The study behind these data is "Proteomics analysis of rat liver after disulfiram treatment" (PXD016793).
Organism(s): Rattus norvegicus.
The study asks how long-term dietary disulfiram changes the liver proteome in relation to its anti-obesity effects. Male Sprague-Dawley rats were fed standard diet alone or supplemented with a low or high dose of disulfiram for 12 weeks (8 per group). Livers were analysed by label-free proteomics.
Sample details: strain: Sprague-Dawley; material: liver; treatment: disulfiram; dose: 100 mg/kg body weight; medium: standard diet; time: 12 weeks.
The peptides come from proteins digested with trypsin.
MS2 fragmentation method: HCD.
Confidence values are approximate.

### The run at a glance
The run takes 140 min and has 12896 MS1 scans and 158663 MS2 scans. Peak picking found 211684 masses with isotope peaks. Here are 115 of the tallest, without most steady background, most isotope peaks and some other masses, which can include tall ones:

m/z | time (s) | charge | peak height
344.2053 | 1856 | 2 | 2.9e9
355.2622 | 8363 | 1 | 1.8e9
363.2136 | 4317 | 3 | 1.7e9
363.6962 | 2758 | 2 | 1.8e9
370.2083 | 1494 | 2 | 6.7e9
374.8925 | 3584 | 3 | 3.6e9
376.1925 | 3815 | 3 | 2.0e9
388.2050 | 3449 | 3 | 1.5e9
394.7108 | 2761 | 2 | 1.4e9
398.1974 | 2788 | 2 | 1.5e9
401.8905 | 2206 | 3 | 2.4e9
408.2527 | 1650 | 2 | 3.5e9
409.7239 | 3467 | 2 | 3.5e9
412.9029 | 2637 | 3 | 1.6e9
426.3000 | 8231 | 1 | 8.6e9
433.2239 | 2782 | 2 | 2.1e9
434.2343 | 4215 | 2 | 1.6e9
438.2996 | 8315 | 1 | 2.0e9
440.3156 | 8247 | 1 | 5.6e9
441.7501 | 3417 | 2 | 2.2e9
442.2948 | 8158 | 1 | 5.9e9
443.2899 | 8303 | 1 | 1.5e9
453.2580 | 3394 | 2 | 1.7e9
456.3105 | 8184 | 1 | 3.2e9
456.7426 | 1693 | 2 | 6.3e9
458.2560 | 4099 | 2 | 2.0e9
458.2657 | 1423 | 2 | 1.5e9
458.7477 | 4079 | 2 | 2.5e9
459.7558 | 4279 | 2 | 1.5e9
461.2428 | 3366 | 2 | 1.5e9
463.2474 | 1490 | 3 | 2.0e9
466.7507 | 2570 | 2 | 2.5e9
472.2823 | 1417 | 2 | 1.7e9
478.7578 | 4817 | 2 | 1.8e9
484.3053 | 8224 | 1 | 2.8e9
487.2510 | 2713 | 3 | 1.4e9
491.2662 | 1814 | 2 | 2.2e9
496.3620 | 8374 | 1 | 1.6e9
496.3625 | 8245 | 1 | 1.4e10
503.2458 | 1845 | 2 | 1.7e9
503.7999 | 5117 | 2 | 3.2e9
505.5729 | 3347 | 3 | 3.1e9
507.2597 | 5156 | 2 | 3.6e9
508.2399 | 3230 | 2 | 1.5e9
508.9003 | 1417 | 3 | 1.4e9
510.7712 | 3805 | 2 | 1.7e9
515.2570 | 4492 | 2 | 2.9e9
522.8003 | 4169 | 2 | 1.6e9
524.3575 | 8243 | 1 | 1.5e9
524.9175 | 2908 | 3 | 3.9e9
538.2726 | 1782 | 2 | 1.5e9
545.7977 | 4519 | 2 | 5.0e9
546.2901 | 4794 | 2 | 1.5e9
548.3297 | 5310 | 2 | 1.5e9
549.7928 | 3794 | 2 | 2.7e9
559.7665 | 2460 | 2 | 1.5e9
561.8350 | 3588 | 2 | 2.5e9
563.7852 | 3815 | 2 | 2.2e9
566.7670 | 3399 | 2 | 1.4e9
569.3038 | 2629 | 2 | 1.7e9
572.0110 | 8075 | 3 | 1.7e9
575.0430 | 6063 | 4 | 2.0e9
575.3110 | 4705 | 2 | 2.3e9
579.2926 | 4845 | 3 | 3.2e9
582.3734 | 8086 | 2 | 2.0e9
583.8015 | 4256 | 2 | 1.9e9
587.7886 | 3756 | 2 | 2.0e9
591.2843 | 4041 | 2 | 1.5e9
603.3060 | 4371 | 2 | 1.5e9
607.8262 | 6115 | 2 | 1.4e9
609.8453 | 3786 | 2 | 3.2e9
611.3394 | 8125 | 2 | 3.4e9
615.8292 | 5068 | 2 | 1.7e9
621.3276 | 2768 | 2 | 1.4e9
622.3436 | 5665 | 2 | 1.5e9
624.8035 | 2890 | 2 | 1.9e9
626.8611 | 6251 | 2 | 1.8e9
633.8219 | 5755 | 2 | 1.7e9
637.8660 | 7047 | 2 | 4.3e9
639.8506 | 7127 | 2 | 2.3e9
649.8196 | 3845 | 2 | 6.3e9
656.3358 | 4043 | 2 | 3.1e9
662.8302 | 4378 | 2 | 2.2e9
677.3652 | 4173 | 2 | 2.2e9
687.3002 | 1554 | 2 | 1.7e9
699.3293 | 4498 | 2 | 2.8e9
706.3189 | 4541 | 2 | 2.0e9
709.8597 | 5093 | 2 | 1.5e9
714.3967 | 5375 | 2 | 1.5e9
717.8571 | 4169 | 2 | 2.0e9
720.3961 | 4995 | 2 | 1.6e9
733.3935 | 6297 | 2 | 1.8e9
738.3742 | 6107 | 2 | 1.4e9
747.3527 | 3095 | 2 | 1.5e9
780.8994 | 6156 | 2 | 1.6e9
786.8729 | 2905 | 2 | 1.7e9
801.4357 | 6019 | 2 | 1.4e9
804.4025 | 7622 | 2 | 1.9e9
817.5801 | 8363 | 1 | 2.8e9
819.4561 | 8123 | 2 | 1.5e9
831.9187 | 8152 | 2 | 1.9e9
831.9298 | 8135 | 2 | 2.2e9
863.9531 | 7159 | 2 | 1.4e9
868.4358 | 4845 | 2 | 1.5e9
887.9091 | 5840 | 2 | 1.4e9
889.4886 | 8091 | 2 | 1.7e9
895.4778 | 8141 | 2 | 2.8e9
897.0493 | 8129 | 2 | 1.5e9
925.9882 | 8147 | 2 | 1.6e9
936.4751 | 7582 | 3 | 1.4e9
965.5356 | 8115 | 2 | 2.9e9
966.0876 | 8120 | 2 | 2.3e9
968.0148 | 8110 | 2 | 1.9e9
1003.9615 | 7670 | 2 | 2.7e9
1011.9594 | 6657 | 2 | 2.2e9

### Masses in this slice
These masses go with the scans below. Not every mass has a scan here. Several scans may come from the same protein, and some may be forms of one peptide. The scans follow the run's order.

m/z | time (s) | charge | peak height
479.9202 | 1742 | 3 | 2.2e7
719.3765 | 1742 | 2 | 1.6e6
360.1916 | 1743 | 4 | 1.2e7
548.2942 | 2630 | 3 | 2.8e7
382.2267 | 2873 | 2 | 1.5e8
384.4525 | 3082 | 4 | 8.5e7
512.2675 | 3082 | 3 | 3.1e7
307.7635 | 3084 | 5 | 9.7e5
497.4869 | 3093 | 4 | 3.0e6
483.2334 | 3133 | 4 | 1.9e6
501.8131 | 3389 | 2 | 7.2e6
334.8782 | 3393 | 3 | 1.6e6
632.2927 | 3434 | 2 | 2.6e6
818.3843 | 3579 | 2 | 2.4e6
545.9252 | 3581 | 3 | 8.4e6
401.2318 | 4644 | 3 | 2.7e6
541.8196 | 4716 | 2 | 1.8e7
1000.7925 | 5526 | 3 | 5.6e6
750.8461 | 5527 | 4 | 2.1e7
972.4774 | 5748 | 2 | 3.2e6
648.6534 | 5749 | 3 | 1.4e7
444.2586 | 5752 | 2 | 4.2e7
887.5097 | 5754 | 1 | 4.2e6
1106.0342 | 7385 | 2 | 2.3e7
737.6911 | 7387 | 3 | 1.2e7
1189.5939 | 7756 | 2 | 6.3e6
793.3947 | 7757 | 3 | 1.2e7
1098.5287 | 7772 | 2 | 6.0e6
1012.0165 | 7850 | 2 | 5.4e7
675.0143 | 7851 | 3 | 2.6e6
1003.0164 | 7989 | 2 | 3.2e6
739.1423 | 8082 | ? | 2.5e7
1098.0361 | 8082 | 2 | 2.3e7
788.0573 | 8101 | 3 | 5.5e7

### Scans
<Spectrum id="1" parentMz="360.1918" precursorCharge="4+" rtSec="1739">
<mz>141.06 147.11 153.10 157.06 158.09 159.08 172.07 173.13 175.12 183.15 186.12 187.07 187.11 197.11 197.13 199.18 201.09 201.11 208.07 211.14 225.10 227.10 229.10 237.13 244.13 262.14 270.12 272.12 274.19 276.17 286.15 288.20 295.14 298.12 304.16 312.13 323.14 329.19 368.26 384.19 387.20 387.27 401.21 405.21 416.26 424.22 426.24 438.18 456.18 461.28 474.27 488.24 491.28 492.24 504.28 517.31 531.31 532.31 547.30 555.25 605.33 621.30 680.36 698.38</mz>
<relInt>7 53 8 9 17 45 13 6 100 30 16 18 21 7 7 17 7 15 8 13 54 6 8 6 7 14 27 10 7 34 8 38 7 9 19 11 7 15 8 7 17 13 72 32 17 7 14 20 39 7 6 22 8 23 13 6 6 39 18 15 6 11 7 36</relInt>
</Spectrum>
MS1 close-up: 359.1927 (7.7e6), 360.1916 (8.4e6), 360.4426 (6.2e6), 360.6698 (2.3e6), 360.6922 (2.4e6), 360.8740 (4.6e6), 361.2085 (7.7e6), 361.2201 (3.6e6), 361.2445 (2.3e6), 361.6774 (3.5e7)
Potential peptides:
  SHSSGVGKPLSPER 99%
Protein: Histidine ammonia-lyase (Hal, P21213)
Ions assigned:
* 175.12 = y1
* 304.16 = y2
* 401.21 = y3
* 201.11 = y3(2+)
* 488.24 = y4
* 698.38 = y6
* 276.17 = y7(3+)
* 225.10 = b2
* 312.13 = b3
* 456.18 = b5
* 555.25 = b6
* 158.09 = y1-17
* 286.15 = y2-18
* 384.19 = y3-17
* 438.18 = b5-18
* 197.11 = a2
* 183.15 = int PL-28
* 186.12 = int GK
* 211.14 = int PL
* 227.10 = int PE
* 244.13 = int SGV

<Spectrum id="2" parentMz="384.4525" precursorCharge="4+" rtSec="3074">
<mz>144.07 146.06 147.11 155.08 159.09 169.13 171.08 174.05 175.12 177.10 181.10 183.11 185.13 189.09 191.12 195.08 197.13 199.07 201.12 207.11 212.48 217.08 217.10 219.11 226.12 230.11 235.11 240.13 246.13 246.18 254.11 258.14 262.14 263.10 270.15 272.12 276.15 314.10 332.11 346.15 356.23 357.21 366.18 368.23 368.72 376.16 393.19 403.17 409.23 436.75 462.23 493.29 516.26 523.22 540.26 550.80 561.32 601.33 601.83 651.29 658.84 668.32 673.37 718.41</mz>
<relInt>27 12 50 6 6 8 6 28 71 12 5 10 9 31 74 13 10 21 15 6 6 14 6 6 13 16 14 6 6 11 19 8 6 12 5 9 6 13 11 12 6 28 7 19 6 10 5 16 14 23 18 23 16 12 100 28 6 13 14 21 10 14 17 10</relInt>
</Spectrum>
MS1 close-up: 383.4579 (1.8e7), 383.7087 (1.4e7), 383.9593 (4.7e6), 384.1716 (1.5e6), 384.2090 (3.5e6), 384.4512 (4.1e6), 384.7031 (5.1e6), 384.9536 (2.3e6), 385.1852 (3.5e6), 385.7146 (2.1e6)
Potential peptides:
  AFDTDIHAVRPHR 99%
Protein: Histidine ammonia-lyase (Hal, P21213)
Ions assigned:
* 175.12 = y1
* 409.23 = y3
* 368.23 = y6(2+)
* 436.75 = y7(2+)
* 493.29 = y8(2+)
* 550.80 = y9(2+)
* 601.33 = y10(2+)
* 658.84 = y11(2+)
* 219.11 = b2
* 718.41 = y6-17
* 191.12 = a2
* 314.10 = int DTD-18
* 332.11 = int DTD
* 601.83 = y10(2+) M+1

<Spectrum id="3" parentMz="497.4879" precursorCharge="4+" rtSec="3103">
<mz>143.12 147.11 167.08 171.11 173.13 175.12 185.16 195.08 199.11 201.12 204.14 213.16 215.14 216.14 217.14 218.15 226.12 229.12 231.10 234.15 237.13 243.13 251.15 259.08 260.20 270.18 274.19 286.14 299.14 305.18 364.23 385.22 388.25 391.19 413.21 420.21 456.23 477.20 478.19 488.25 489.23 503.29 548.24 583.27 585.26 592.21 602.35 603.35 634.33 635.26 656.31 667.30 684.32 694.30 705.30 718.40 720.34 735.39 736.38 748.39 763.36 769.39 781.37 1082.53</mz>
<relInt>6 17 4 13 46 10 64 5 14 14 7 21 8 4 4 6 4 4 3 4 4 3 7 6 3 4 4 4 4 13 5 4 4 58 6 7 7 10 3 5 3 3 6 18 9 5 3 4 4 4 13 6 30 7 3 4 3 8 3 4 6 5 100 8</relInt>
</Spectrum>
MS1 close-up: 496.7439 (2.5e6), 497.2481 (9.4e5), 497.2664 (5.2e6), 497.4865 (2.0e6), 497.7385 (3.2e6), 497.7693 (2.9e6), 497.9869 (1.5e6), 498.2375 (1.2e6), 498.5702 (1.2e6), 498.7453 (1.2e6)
Potential peptides:
  SLLDSDHHPSEIAESH(+57.02)R 40%
Protein: Histidine ammonia-lyase (Hal, P21213), if the peptide is right
Ions assigned:
* 175.12 = y1
* 456.23 = y3
* 585.26 = y4
* 656.31 = y5
* 769.39 = y6
* 1082.53 = y9
* 201.12 = b2
* 173.13 = a2

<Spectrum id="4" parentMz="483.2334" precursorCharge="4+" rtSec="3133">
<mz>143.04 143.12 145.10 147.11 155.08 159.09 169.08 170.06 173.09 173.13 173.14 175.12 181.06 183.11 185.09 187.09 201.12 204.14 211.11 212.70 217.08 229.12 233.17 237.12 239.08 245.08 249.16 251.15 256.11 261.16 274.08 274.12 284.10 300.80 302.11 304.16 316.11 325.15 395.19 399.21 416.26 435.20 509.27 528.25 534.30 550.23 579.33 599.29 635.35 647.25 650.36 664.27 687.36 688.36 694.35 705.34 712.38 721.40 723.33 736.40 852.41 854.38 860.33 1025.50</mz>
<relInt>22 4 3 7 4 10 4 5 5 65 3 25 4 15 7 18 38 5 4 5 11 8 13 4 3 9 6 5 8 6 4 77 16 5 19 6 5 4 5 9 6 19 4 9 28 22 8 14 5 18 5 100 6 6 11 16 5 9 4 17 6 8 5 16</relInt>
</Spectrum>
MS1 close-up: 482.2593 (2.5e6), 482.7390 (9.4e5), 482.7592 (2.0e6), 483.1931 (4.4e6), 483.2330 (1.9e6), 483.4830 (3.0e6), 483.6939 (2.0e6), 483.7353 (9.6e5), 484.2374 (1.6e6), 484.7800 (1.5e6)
Potential peptides:
  SLLDSDHHPSEIAESHR 90%
Protein: Histidine ammonia-lyase (Hal, P21213)
Ions assigned:
* 175.12 = y1
* 399.21 = y3
* 528.25 = y4
* 599.29 = y5
* 712.38 = y6
* 1025.50 = y9
* 201.12 = b2
* 183.11 = b2-18
* 173.13 = a2

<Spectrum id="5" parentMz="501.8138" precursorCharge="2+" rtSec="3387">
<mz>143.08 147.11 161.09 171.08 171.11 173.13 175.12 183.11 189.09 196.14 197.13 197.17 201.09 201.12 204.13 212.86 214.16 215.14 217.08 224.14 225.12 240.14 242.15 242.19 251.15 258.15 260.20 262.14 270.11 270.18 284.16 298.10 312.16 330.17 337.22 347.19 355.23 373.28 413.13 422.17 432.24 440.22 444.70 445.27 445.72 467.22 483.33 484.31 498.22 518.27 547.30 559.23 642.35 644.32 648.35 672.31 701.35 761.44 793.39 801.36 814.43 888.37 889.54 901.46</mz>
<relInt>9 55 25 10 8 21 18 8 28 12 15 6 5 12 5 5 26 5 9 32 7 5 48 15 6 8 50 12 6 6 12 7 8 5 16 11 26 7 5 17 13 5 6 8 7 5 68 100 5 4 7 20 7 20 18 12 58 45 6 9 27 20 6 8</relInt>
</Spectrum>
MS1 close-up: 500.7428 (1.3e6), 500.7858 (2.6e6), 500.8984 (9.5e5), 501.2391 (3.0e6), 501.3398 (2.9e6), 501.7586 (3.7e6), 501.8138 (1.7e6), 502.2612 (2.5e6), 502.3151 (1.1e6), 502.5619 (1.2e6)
Potential peptides:
  IKLTSIAEK 99%
Protein: Histidine ammonia-lyase (Hal, P21213)
Ions assigned:
* 147.11 = y1
* 347.19 = y3
* 547.30 = y5
* 648.35 = y6
* 761.44 = y7
* 889.54 = y8
* 445.27 = y8(2+)
* 242.19 = b2
* 258.15 = y2-18
* 330.17 = y3-17
* 355.23 = b7-18(2+)

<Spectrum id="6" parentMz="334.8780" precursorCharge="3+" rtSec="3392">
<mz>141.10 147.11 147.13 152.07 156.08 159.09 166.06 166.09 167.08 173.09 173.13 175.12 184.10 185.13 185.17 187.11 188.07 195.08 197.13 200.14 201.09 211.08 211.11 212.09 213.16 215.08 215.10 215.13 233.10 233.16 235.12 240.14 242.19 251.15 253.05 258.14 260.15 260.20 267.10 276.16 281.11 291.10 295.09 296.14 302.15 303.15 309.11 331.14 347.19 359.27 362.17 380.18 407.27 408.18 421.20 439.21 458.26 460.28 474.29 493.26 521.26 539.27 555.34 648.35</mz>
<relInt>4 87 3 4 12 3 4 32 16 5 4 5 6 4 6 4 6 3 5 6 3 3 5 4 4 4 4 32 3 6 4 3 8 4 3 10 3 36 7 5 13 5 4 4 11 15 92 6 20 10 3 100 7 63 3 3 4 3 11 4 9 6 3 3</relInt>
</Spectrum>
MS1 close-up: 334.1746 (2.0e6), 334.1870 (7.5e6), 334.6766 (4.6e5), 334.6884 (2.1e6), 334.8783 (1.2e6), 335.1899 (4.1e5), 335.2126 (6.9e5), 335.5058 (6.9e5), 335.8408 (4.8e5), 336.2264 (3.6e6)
Same neutral mass as scan 5, at another charge and at about the same time. Recurring here: scan 5's b2, y1, y3 and y6.
Potential peptides:
  IKLTSIAEK 99%
Protein: Histidine ammonia-lyase (Hal, P21213)
Ions assigned:
* 147.11 = y1
* 276.16 = y2
* 347.19 = y3
* 460.28 = y4
* 648.35 = y6
* 242.19 = b2
* 258.14 = y2-18

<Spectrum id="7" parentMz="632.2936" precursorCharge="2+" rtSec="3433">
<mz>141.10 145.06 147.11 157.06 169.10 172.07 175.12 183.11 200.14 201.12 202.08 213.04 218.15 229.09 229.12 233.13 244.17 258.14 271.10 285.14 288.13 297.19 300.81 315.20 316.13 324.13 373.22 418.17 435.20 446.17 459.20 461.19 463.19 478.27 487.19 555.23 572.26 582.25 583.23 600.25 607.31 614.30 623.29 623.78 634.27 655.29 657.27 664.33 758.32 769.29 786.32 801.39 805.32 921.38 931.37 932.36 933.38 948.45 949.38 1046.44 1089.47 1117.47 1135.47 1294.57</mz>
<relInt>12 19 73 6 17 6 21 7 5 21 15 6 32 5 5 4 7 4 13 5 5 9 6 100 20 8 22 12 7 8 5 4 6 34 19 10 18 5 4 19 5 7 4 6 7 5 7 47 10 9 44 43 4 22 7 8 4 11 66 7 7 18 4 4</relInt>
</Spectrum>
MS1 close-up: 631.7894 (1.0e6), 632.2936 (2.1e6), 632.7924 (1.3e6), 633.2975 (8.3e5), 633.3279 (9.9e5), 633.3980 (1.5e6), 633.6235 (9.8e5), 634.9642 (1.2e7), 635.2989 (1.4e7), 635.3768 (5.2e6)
Potential peptides:
  SGGNFHGEYPAK 99%
Protein: Histidine ammonia-lyase (Hal, P21213)
Ions assigned:
* 147.11 = y1
* 218.15 = y2
* 315.20 = y3
* 478.27 = y4
* 607.31 = y5
* 664.33 = y6
* 801.39 = y7
* 948.45 = y8
* 145.06 = b2
* 202.08 = b3
* 316.13 = b4
* 463.19 = b5
* 600.25 = b6
* 657.27 = b7
* 786.32 = b8
* 949.38 = b9
* 1046.44 = b10
* 1117.47 = b11
* 200.14 = y2-18
* 201.12 = y2-17
* 297.19 = y3-18
* 446.17 = b5-17
* 582.25 = b6-18
* 583.23 = b6-17
* 769.29 = b8-17
* 931.37 = b9-18
* 932.36 = b9-17
* 288.13 = a4
* 435.20 = a5
* 572.26 = a6
* 758.32 = a8
* 921.38 = a9
* 1089.47 = a11
* 623.29 = parent-18(2+)
* 623.78 = parent-17(2+)
* 141.10 = int PA-28
* 169.10 = int PA
* 172.07 = int GN
* 229.09 = int GGN
* 285.14 = int FH
* 324.13 = int HGE
* 487.19 = int HGEY

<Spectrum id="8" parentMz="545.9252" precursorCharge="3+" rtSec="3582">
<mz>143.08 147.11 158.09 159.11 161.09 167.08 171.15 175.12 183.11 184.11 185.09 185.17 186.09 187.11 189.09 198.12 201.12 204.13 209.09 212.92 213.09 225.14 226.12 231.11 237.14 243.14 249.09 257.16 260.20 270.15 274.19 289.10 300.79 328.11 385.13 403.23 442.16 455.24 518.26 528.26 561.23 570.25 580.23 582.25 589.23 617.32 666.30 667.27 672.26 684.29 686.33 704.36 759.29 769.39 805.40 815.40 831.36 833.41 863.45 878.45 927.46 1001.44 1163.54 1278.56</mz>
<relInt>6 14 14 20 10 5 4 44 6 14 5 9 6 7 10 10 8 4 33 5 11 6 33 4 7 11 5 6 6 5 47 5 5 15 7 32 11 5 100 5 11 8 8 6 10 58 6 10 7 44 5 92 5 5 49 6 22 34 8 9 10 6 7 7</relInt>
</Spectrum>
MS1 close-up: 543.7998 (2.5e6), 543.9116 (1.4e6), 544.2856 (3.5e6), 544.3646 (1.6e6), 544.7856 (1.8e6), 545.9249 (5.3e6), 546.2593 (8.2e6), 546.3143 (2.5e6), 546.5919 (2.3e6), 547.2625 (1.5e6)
Potential peptides:
  NKPDN(+0.98)GGFTSVDEVR 95%
Protein: Histidine ammonia-lyase (Hal, P21213)
Ions assigned:
* 175.12 = y1
* 274.19 = y2
* 403.23 = y3
* 518.26 = y4
* 617.32 = y5
* 704.36 = y6
* 805.40 = y7
* 243.14 = b2
* 570.25 = b5
* 684.29 = b7
* 831.36 = b8
* 158.09 = y1-17
* 257.16 = y2-17
* 1163.54 = y11-18
* 1278.56 = y12-18
* 225.14 = b2-18
* 226.12 = b2-17
* 667.27 = b7-17
* 1001.44 = b10-18
* 159.11 = int SV-28
* 161.09 = int TS-28
* 185.09 = int PD-28
* 187.11 = int SV
* 189.09 = int TS
* 213.09 = int PD
* 328.11 = int PDN(+0.98)
* 385.13 = int PDN(+0.98)G
* 442.16 = int PDN(+0.98)GG
* 589.23 = int PDN(+0.98)GGF

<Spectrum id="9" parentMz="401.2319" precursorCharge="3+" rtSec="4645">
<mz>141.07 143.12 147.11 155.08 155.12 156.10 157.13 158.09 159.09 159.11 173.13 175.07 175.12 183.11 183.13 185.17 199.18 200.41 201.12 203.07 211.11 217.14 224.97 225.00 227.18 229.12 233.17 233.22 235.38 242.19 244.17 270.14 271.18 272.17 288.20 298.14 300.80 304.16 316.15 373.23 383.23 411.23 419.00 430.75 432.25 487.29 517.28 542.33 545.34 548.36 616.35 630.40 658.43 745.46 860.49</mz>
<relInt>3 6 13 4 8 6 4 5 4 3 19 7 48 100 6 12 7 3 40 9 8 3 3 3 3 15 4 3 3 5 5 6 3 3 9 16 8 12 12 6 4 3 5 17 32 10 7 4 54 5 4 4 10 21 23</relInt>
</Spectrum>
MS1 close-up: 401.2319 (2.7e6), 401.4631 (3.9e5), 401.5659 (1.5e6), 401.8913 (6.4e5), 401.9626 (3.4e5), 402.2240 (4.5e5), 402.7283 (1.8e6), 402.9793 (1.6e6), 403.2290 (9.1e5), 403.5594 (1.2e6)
Potential peptides:
  EVIDSIIKER 99%
Protein: Histidine ammonia-lyase (Hal, P21213)
Ions assigned:
* 175.12 = y1
* 304.16 = y2
* 432.25 = y3
* 545.34 = y4
* 658.43 = y5
* 745.46 = y6
* 373.23 = y6(2+)
* 860.49 = y7
* 430.75 = y7(2+)
* 487.29 = y8(2+)
* 229.12 = b2
* 158.09 = y1-17
* 211.11 = b2-18
* 201.12 = a2
* 175.07 = int DS-28
* 199.18 = int II-28
* 203.07 = int DS
* 227.18 = int II
* 242.19 = int IK
* 298.14 = int IDS-18
* 316.15 = int IDS

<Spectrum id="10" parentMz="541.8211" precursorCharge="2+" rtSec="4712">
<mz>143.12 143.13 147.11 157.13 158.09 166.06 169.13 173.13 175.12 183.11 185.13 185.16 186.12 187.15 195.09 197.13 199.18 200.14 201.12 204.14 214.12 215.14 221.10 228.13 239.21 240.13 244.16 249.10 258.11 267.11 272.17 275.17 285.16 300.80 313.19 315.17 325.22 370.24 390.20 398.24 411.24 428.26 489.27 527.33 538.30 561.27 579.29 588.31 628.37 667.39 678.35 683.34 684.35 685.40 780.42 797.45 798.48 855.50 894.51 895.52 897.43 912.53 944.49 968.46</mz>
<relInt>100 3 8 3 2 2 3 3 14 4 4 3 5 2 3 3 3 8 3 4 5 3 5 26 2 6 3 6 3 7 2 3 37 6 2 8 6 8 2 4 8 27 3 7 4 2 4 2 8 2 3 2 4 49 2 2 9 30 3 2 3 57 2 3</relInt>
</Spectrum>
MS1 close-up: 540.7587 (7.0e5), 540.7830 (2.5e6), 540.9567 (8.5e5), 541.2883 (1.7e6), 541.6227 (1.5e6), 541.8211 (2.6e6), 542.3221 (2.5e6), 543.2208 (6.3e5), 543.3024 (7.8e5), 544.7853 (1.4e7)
Potential peptides:
  LGGGISGRLPR 25%
Protein: Zinc finger and BTB domain containing 34 (Zbtb34, A0ABK0LP79), if the peptide is right
Ions assigned:
* 175.12 = y1
* 272.17 = y2
* 685.40 = y6
* 798.48 = y7
* 855.50 = y8
* 428.26 = y8(2+)
* 912.53 = y9
* 228.13 = b3
* 285.16 = b4
* 398.24 = b5
* 158.09 = y1-17
* 667.39 = y6-18
* 894.51 = y9-18
* 895.52 = y9-17
* 143.12 = a2
* 200.14 = a3
* 370.24 = a5

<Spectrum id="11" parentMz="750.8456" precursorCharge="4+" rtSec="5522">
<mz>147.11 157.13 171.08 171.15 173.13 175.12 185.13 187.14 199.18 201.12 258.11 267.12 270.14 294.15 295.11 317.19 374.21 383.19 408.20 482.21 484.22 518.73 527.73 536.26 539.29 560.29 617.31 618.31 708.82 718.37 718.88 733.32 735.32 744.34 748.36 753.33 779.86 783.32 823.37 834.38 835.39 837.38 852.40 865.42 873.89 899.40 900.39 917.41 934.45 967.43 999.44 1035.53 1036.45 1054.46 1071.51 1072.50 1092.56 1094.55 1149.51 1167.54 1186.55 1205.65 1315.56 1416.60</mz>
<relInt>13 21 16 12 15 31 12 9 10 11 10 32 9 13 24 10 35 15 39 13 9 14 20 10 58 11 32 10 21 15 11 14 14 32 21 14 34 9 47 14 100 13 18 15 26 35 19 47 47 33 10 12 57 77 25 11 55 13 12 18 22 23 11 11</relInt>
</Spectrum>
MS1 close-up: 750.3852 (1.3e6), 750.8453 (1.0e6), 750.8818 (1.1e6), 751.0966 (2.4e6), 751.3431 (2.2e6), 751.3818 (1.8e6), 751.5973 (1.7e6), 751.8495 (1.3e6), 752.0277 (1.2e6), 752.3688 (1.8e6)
Potential peptides:
  ALC(+57.02)HPSSVDSLSTSAATEDHVSMGGWAAR 99%
Protein: Histidine ammonia-lyase (Hal, P21213)
Ions assigned:
* 175.12 = y1
* 317.19 = y3
* 560.29 = y5
* 617.31 = y6
* 748.36 = y7
* 835.39 = y8
* 934.45 = y9
* 1071.51 = y10
* 536.26 = y10(2+)
* 1186.55 = y11
* 708.82 = y13(2+)
* 744.34 = y14(2+)
* 779.86 = y15(2+)
* 823.37 = y16(2+)
* 873.89 = y17(2+)
* 917.41 = y18(2+)
* 185.13 = b2
* 482.21 = b4
* 753.33 = b7
* 852.40 = b8
* 967.43 = b9
* 484.22 = b9(2+)
* 1054.46 = b10
* 527.73 = b10(2+)
* 1167.54 = b11
* 735.32 = b7-18
* 1036.45 = b10-18
* 518.73 = b10-18(2+)
* 157.13 = a2
* 173.13 = int SL-28
* 201.12 = int SL

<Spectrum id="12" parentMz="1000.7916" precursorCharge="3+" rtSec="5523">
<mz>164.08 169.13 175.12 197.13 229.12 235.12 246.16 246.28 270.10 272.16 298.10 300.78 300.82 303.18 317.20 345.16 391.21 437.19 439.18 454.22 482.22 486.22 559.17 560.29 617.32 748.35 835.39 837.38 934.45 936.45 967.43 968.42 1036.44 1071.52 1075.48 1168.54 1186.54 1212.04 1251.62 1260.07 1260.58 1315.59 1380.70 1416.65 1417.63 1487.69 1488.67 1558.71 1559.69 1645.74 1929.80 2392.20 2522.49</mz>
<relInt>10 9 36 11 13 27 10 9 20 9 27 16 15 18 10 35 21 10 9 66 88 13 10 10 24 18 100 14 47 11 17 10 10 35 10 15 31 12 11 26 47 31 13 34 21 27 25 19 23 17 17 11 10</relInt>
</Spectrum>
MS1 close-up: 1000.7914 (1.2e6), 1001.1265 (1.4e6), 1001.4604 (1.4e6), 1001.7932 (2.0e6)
Same neutral mass as scan 11, in a different charge state and at about the same time. The peaks in common include that scan's y3, y5, y6, y7, y8, y9, y10 and y11.
Potential peptides:
  ALC(+57.02)HPSSVDSLSTSAATEDHVSMGGWAAR 99%
Protein: Histidine ammonia-lyase (Hal, P21213)
Ions assigned:
* 175.12 = y1
* 246.16 = y2
* 317.20 = y3
* 560.29 = y5
* 617.32 = y6
* 748.35 = y7
* 835.39 = y8
* 934.45 = y9
* 1071.52 = y10
* 1186.54 = y11
* 1315.59 = y12
* 1416.65 = y13
* 1487.69 = y14
* 1558.71 = y15
* 1645.74 = y16
* 1260.07 = y25(2+)
* 345.16 = b3
* 482.22 = b4
* 967.43 = b9
* 1168.54 = y11-18
* 1036.44 = b10-18
* 1212.04 = b24-18(2+)
* 454.22 = a4
* 235.12 = int HP
* 270.10 = int C(+57.02)H-28
* 298.10 = int C(+57.02)H
* 1260.58 = y25(2+) M+1

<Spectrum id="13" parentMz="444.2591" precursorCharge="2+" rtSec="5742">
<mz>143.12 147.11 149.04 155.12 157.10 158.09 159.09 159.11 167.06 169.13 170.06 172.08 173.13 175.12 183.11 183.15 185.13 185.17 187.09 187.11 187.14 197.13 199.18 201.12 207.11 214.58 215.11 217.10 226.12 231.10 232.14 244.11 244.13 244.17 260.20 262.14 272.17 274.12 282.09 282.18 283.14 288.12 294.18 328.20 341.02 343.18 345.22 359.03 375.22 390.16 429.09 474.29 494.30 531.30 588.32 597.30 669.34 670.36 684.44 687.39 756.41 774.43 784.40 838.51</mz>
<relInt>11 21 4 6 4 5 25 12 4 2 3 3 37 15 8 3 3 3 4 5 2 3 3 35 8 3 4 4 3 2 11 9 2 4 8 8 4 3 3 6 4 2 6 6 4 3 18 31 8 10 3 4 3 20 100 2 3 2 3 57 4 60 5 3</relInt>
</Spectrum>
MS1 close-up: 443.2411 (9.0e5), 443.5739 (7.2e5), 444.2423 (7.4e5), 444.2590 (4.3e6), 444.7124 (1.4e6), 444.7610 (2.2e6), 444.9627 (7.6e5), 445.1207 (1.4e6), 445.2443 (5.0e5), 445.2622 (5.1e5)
Potential peptides:
  LSVGWLGR 99%
Protein: Histidine ammonia-lyase (Hal, P21213)
Ions assigned:
* 175.12 = y1
* 232.14 = y2
* 345.22 = y3
* 531.30 = y4
* 588.32 = y5
* 687.39 = y6
* 774.43 = y7
* 201.12 = b2
* 158.09 = y1-17
* 215.11 = y2-17
* 328.20 = y3-17
* 756.41 = y7-18
* 183.11 = b2-18
* 282.18 = b3-18
* 173.13 = a2
* 157.10 = int VG
* 159.11 = int SV-28
* 187.11 = int SV
* 244.11 = int GW
* 343.18 = int VGW
* 159.09 = immonium W

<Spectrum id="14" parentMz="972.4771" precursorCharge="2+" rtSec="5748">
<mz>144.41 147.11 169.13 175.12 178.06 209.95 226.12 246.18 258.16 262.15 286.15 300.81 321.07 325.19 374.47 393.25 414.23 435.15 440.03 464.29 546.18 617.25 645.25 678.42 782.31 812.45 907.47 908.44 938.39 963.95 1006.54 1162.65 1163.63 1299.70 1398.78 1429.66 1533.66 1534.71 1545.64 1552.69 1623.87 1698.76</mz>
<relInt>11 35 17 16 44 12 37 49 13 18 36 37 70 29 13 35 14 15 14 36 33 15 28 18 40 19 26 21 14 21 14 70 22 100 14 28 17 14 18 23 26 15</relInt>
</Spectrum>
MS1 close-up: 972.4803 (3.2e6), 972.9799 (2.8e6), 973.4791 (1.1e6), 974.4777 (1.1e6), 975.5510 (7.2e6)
Potential peptides:
  C(+57.02)C(+57.02)PQVHGVVNDTIAFVK 99%
Protein: Histidine ammonia-lyase (Hal, P21213)
Ions assigned:
* 147.11 = y1
* 246.18 = y2
* 393.25 = y3
* 464.29 = y4
* 678.42 = y6
* 1162.65 = y11
* 1299.70 = y12
* 1398.78 = y13
* 1623.87 = y15
* 812.45 = y15(2+)
* 321.07 = b2
* 546.18 = b4
* 645.25 = b5
* 782.31 = b6
* 938.39 = b8
* 1698.76 = b15
* 963.95 = parent-17(2+)
* 226.12 = int PQ
* 325.19 = int PQV

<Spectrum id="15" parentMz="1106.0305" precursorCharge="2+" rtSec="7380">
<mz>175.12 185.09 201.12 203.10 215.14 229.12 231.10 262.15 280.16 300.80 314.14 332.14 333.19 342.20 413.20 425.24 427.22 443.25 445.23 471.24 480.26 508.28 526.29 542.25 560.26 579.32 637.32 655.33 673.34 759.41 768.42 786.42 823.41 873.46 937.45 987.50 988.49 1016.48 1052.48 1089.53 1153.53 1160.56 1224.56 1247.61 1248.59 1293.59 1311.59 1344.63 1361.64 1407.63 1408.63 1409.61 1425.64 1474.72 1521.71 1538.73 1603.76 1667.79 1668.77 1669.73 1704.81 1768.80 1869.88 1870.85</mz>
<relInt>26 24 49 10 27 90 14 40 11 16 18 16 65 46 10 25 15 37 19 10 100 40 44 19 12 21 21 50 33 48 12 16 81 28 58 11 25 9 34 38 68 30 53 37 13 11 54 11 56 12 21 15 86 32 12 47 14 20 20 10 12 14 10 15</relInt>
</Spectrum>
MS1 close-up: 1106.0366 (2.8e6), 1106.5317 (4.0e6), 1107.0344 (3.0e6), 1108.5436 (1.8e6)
Potential peptides:
  DIITTELNSATDNPM(+15.99)VFASR 99%
Protein: Histidine ammonia-lyase (Hal, P21213)
Ions assigned:
* 175.12 = y1
* 262.15 = y2
* 333.19 = y3
* 480.26 = y4
* 579.32 = y5
* 823.41 = y7
* 937.45 = y8
* 1052.48 = y9
* 1153.53 = y10
* 1224.56 = y11
* 1311.59 = y12
* 1425.64 = y13
* 1538.73 = y14
* 1768.80 = y16
* 1869.88 = y17
* 229.12 = b2
* 342.20 = b3
* 443.25 = b4
* 673.34 = b6
* 786.42 = b7
* 987.50 = b9
* 759.41 = y7-64
* 873.46 = y8-64
* 988.49 = y9-64
* 1089.53 = y10-64
* 1160.56 = y11-64
* 1247.61 = y12-64
* 1293.59 = y12-18
* 1361.64 = y13-64
* 1407.63 = y13-18
* 1408.63 = y13-17
* 1474.72 = y14-64
* 1521.71 = y14-17
* 1704.81 = y16-64
* 425.24 = b4-18
* 526.29 = b5-18
* 655.33 = b6-18
* 768.42 = b7-18
* 201.12 = a2
* 185.09 = int TT-18
* 203.10 = int TT
* 215.14 = int IT
* 231.10 = int TE
* 314.14 = int TTE-18
* 332.14 = int TTE
* 445.23 = int ITTE

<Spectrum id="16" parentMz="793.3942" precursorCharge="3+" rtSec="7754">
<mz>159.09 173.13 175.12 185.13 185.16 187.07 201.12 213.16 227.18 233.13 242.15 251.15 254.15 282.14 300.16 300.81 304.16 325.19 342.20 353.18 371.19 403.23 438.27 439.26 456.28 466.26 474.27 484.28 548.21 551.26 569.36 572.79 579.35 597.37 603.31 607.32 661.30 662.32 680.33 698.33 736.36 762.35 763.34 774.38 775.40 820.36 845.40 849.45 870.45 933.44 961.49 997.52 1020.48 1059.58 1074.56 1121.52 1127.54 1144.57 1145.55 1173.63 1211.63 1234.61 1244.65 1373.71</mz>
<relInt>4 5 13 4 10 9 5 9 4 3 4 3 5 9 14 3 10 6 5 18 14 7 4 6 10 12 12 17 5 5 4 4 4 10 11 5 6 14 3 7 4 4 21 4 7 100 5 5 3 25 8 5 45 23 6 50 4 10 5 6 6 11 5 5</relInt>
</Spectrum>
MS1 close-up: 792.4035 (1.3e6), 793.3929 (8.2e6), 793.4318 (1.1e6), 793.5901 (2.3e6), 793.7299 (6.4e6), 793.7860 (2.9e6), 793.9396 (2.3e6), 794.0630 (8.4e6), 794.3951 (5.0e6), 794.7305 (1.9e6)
Potential peptides:
  EGLALINGTQM(+15.99)ITSLGC(+57.02)EAVER 99%
Protein: Histidine ammonia-lyase (Hal, P21213)
Ions assigned:
* 175.12 = y1
* 304.16 = y2
* 403.23 = y3
* 474.27 = y4
* 603.31 = y5
* 763.34 = y6
* 820.36 = y7
* 933.44 = y8
* 1020.48 = y9
* 1121.52 = y10
* 1234.61 = y11
* 187.07 = b2
* 300.16 = b3
* 371.19 = b4
* 484.28 = b5
* 1144.57 = b11
* 282.14 = b3-18
* 353.18 = b4-18
* 466.26 = b5-18
* 579.35 = b6-18
* 1127.54 = b11-17
* 456.28 = a5
* 173.13 = int SL-28
* 185.13 = int LA
* 201.12 = int SL
* 227.18 = int LI
* 242.15 = int GLA
Probable second peptide in the scan: IVEANPLLEAFGNAK [z=2] - b2 213.16, b3 342.20, y6 607.32, y7 736.36, y8 849.45, y10 1059.58, y11 1173.63, y13 1373.71

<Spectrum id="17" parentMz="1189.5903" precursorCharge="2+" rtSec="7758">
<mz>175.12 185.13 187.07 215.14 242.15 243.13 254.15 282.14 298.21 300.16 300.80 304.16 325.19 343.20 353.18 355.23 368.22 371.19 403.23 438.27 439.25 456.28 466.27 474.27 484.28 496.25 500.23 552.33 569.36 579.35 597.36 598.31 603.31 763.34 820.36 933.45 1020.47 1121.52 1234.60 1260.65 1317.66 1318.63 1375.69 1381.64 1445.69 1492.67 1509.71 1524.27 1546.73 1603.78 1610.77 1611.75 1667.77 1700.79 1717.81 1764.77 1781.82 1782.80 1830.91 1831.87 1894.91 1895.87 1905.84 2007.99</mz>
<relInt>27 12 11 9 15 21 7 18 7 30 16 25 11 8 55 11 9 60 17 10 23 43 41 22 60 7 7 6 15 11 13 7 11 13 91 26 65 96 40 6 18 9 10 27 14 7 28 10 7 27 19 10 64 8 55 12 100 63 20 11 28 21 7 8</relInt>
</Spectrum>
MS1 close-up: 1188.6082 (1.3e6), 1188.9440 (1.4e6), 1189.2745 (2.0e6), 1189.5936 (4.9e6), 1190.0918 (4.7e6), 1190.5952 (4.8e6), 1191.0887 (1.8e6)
The same neutral mass as scan 16, in a different charge state and at about the same time. Recurring here: that scan's y4, y5, y6, y7, y8, y9, y10 and y11.
Potential peptides:
  EGLALINGTQM(+15.99)ITSLGC(+57.02)EAVER 99%
Protein: Histidine ammonia-lyase (Hal, P21213)
Ions assigned:
* 175.12 = y1
* 304.16 = y2
* 403.23 = y3
* 474.27 = y4
* 603.31 = y5
* 763.34 = y6
* 820.36 = y7
* 933.45 = y8
* 1020.47 = y9
* 1121.52 = y10
* 1234.60 = y11
* 1381.64 = y12
* 1509.71 = y13
* 1667.77 = y15
* 1781.82 = y16
* 1894.91 = y17
* 2007.99 = y18
* 187.07 = b2
* 300.16 = b3
* 371.19 = b4
* 484.28 = b5
* 597.36 = b6
* 1492.67 = y13-17
* 1603.78 = y15-64
* 1717.81 = y16-64
* 282.14 = b3-18
* 353.18 = b4-18
* 466.27 = b5-18
* 579.35 = b6-18
* 343.20 = a4
* 456.28 = a5
* 569.36 = a6
* 185.13 = int LA
* 215.14 = int IT
* 242.15 = int GLA
* 298.21 = int LAL
* 355.23 = int GLAL

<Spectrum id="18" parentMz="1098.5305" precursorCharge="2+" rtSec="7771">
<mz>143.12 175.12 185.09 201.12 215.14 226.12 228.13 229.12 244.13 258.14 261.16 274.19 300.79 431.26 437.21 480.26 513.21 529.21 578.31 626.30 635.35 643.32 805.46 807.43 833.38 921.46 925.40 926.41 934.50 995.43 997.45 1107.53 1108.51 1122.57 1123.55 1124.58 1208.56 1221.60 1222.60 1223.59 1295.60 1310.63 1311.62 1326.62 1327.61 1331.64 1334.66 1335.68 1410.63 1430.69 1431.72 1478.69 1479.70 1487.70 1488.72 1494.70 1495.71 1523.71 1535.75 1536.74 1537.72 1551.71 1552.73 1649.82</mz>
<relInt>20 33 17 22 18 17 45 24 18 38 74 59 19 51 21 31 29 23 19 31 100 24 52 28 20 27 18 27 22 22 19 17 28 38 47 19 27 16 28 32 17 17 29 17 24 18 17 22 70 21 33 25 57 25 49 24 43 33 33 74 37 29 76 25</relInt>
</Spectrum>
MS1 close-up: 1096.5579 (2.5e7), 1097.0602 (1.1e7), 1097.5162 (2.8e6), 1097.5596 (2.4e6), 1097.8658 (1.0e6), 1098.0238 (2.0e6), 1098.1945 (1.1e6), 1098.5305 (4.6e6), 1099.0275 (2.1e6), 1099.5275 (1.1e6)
Relative to scan 15, this peptide measures about 15.00 Da lighter. Shared peaks include that scan's b2, y1 and y4. Moved by the same mass: that scan's y13 to 1410.63, y14 to 1523.71.
Potential peptides:
  DIITTELN(+0.98)SATDNPMVFASR 90%
Protein: Histidine ammonia-lyase (Hal, P21213)
Ions assigned:
* 175.12 = y1
* 480.26 = y4
* 807.43 = y7
* 921.46 = y8
* 1208.56 = y11
* 1295.60 = y12
* 1410.63 = y13
* 1523.71 = y14
* 229.12 = b2
* 201.12 = a2

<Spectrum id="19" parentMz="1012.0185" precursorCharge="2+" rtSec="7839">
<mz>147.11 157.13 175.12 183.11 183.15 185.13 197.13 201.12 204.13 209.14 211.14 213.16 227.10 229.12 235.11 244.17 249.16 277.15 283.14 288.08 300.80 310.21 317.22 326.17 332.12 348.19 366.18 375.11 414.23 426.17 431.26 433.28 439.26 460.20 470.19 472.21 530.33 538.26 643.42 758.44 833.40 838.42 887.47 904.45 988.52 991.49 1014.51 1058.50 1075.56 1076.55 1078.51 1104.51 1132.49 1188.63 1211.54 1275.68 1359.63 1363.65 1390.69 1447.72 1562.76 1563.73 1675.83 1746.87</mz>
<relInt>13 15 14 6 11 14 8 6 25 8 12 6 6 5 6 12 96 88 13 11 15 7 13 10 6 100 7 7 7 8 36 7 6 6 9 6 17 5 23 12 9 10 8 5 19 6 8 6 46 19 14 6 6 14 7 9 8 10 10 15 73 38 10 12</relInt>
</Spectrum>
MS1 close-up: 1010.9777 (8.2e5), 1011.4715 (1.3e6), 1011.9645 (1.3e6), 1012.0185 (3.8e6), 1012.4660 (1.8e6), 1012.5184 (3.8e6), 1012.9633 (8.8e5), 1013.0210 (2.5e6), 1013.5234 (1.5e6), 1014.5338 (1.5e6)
Potential peptides:
  YIALDGDSLSTEDLVNLGK 99%
Protein: Histidine ammonia-lyase (Hal, P21213)
Ions assigned:
* 147.11 = y1
* 204.13 = y2
* 317.22 = y3
* 431.26 = y4
* 530.33 = y5
* 643.42 = y6
* 758.44 = y7
* 887.47 = y8
* 988.52 = y9
* 1075.56 = y10
* 1188.63 = y11
* 1275.68 = y12
* 1390.69 = y13
* 1447.72 = y14
* 1562.76 = y15
* 1675.83 = y16
* 838.42 = y16(2+)
* 1746.87 = y17
* 277.15 = b2
* 348.19 = b3
* 414.23 = y4-17
* 249.16 = a2
* 157.13 = int IA-28
* 183.11 = int SL-18
* 185.13 = int IA
* 201.12 = int SL
* 213.16 = int LV
* 229.12 = int LD
* 288.08 = int DGD
* 375.11 = int DGDS

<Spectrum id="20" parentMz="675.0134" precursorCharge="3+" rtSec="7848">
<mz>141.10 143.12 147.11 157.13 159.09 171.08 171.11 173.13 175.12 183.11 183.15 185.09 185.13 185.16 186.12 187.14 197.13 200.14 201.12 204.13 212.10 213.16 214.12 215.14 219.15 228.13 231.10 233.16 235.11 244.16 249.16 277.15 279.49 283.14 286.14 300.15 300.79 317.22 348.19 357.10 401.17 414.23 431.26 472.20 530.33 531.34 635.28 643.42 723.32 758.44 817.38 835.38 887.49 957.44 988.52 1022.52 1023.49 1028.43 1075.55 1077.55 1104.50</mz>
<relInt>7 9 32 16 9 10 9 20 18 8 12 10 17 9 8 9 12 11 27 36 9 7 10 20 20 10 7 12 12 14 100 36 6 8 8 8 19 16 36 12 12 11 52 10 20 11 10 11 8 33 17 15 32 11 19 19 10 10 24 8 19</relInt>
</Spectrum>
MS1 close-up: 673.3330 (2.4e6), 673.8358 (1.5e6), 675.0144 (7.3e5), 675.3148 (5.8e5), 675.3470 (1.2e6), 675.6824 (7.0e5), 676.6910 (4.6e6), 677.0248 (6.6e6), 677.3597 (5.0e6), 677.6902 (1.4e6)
The same neutral mass as scan 19, in a different charge state and at about the same time. Recurring here: scan 19's y3, y4, y5, y6, y7, y8, y9 and y10.
Potential peptides:
  YIALDGDSLSTEDLVNLGK 99%
Protein: Histidine ammonia-lyase (Hal, P21213)
Ions assigned:
* 147.11 = y1
* 204.13 = y2
* 317.22 = y3
* 431.26 = y4
* 530.33 = y5
* 643.42 = y6
* 758.44 = y7
* 887.49 = y8
* 988.52 = y9
* 1075.55 = y10
* 277.15 = b2
* 348.19 = b3
* 835.38 = b8
* 186.12 = y2-18
* 414.23 = y4-17
* 817.38 = b8-18
* 249.16 = a2
* 143.12 = int LG-28
* 157.13 = int IA-28
* 171.11 = int LG
* 173.13 = int SL-28
* 183.11 = int SL-18
* 185.13 = int IA
* 185.16 = int LV-28
* 200.14 = int NL-28
* 201.12 = int SL
* 213.16 = int LV
* 214.12 = int VN
* 228.13 = int NL
* 231.10 = int TE
* 286.14 = int LDG
* 300.15 = int ALD

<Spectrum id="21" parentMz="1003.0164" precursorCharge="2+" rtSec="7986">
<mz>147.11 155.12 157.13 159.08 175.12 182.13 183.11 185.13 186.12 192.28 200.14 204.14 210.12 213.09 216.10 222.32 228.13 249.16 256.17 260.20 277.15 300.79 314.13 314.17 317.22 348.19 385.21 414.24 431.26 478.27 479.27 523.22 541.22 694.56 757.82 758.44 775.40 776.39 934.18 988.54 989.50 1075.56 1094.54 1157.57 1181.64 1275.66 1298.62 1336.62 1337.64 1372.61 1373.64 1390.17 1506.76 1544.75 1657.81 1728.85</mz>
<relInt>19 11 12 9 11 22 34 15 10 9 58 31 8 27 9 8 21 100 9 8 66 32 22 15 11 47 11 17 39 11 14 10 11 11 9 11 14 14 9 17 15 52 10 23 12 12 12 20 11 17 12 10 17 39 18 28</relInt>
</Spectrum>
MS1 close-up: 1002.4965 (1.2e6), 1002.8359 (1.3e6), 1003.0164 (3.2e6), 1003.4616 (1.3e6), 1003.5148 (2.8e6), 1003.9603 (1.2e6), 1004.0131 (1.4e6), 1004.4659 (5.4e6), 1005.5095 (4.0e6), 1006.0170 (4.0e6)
Potential peptides:
  YIALD(-18.01)GDSLSTEDLVNLGK 35%
  YIALDGD(-18.01)SLSTEDLVNLGK 35%
  YIALDGDS(-18.01)LSTEDLVNLGK 15%
Protein: Histidine ammonia-lyase (Hal, P21213)
Ions assigned for the first candidate:
* 147.11 = y1
* 204.14 = y2
* 317.22 = y3
* 431.26 = y4
* 758.44 = y7
* 988.54 = y9
* 1075.56 = y10
* 1275.66 = y12
* 1544.75 = y15
* 1657.81 = y16
* 1728.85 = y17
* 277.15 = b2
* 348.19 = b3
* 186.12 = y2-18
* 414.24 = y4-17
* 249.16 = a2
* 157.13 = int IA-28
* 185.13 = int IA
* 200.14 = int NL-28
* 228.13 = int NL

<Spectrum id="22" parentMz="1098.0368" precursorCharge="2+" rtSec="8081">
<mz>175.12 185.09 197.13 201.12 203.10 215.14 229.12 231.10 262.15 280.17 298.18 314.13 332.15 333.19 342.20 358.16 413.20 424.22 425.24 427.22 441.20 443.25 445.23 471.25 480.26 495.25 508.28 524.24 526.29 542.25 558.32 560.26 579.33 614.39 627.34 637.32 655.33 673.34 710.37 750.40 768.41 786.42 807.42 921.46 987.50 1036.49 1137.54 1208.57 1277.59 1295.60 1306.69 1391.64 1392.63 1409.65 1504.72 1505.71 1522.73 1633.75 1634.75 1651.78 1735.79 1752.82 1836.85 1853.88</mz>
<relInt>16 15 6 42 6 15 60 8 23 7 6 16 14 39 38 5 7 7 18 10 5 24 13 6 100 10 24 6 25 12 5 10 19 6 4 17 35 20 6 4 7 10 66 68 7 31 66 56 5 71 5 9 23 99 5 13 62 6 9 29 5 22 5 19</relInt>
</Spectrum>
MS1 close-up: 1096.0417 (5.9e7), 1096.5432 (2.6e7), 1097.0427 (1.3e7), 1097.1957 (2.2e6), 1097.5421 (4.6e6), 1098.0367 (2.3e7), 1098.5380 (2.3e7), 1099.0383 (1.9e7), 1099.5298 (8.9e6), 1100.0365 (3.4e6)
Against scan 18, the neutral mass is about 0.99 Da lighter. The peaks in common include scan 18's b2, y1, y4, y7, y8, y11 and y12. Moved by the same mass: scan 18's y13 to 1409.65, y14 to 1522.73.
Potential peptides:
  DIITTELNSATDNPMVFASR 99%
Protein: Histidine ammonia-lyase (Hal, P21213)
Ions assigned:
* 175.12 = y1
* 262.15 = y2
* 333.19 = y3
* 480.26 = y4
* 579.33 = y5
* 710.37 = y6
* 807.42 = y7
* 921.46 = y8
* 1036.49 = y9
* 1137.54 = y10
* 1208.57 = y11
* 1295.60 = y12
* 1409.65 = y13
* 1522.73 = y14
* 1651.78 = y15
* 1752.82 = y16
* 1853.88 = y17
* 229.12 = b2
* 342.20 = b3
* 443.25 = b4
* 673.34 = b6
* 786.42 = b7
* 987.50 = b9
* 1277.59 = y12-18
* 1391.64 = y13-18
* 1392.63 = y13-17
* 1504.72 = y14-18
* 1505.71 = y14-17
* 1633.75 = y15-18
* 1634.75 = y15-17
* 1735.79 = y16-17
* 1836.85 = y17-17
* 425.24 = b4-18
* 526.29 = b5-18
* 655.33 = b6-18
* 768.41 = b7-18
* 201.12 = a2
* 185.09 = int TT-18
* 197.13 = int IT-18
* 203.10 = int TT
* 215.14 = int IT
* 231.10 = int TE
* 314.13 = int TTE-18
* 332.15 = int TTE
* 445.23 = int ITTE

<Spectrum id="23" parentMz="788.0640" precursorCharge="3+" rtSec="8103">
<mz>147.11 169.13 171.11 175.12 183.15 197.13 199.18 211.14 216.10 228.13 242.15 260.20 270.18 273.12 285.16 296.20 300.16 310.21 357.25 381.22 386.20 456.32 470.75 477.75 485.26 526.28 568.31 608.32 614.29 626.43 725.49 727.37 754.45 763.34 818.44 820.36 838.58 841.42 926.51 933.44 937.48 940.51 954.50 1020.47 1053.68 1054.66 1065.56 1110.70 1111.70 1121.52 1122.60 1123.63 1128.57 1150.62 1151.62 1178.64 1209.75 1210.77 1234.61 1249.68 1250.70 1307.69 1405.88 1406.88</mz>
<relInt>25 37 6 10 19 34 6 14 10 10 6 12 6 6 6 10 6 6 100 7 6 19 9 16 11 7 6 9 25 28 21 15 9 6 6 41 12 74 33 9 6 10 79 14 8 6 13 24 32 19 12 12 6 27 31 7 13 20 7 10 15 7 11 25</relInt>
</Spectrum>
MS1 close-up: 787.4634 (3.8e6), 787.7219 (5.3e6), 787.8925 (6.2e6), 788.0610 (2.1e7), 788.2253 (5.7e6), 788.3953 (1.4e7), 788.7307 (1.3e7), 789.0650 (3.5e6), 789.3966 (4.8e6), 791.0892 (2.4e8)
Against scan 16, this peptide measures about 15.99 Da lighter. Shared peaks include scan 16's b3, y1, y6, y7, y8, y9, y10 and y11. Moved by the same mass: that scan's b11 to 1128.57.
Potential peptides:
  EGLALINGTQMITSLGC(+57.02)EAVER 90%
Protein: Histidine ammonia-lyase (Hal, P21213)
Ions assigned:
* 175.12 = y1
* 763.34 = y6
* 820.36 = y7
* 933.44 = y8
* 1020.47 = y9
* 1121.52 = y10
* 1234.61 = y11
* 300.16 = b3
* 1128.57 = b11
* 386.20 = y3-17

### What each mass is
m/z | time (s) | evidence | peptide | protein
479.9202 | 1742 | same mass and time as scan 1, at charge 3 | SHSSGVGKPLSPER | Hal
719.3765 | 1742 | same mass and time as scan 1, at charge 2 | SHSSGVGKPLSPER | Hal
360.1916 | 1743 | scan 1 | SHSSGVGKPLSPER | Hal
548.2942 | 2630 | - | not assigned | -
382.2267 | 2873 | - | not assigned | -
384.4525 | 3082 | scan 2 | AFDTDIHAVRPHR | Hal
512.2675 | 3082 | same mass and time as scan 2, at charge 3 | AFDTDIHAVRPHR | Hal
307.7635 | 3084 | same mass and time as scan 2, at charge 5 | AFDTDIHAVRPHR | Hal
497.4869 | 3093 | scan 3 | SLLDSDHHPSEIAESH(+57.02)R (only a guess) | Hal, if the peptide is right
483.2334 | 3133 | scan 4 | SLLDSDHHPSEIAESHR | Hal
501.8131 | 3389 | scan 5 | IKLTSIAEK | Hal
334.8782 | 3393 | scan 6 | IKLTSIAEK | Hal
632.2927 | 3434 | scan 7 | SGGNFHGEYPAK | Hal
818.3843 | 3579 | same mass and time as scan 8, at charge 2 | NKPDN(+0.98)GGFTSVDEVR | Hal
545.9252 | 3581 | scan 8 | NKPDN(+0.98)GGFTSVDEVR | Hal
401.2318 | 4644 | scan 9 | EVIDSIIKER | Hal
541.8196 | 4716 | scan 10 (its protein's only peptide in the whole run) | LGGGISGRLPR (only a guess) | Zbtb34, if the peptide is right (rests on one peptide)
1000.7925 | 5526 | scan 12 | ALC(+57.02)HPSSVDSLSTSAATEDHVSMGGWAAR | Hal
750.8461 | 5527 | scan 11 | ALC(+57.02)HPSSVDSLSTSAATEDHVSMGGWAAR | Hal
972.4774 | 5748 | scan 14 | C(+57.02)C(+57.02)PQVHGVVNDTIAFVK | Hal
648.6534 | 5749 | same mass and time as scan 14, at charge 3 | C(+57.02)C(+57.02)PQVHGVVNDTIAFVK | Hal
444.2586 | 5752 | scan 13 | LSVGWLGR | Hal
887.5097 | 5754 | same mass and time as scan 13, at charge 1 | LSVGWLGR | Hal
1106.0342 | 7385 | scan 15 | DIITTELNSATDNPM(+15.99)VFASR | Hal
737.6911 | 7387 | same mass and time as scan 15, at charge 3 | DIITTELNSATDNPM(+15.99)VFASR | Hal
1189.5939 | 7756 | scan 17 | EGLALINGTQM(+15.99)ITSLGC(+57.02)EAVER | Hal
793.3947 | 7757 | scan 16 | EGLALINGTQM(+15.99)ITSLGC(+57.02)EAVER | Hal
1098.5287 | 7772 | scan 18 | DIITTELN(+0.98)SATDNPMVFASR | Hal
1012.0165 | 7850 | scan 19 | YIALDGDSLSTEDLVNLGK | Hal
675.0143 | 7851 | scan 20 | YIALDGDSLSTEDLVNLGK | Hal
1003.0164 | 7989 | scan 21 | YIALD(-18.01)GDSLSTEDLVNLGK (site uncertain) | Hal
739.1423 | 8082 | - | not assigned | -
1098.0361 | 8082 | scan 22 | DIITTELNSATDNPMVFASR | Hal
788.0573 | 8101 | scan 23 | EGLALINGTQMITSLGC(+57.02)EAVER | Hal

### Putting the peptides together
- Scans 1, 2, 4, 5, 6, 7, 8, 9, 11, 12, 13, 14, 15, 16, 17, 18, 19, 20, 21, 22 and 23: 13 peptides of Histidine ammonia-lyase (Hal, P21213). These scans cover residues 22-29, 38-52, 113-131, 136-144, 151-160, 193-206, 301-322, 347-359, 370-386, 399-435, 440-451 and 512-540 of its 657 residues. Scan 3 may belong here too.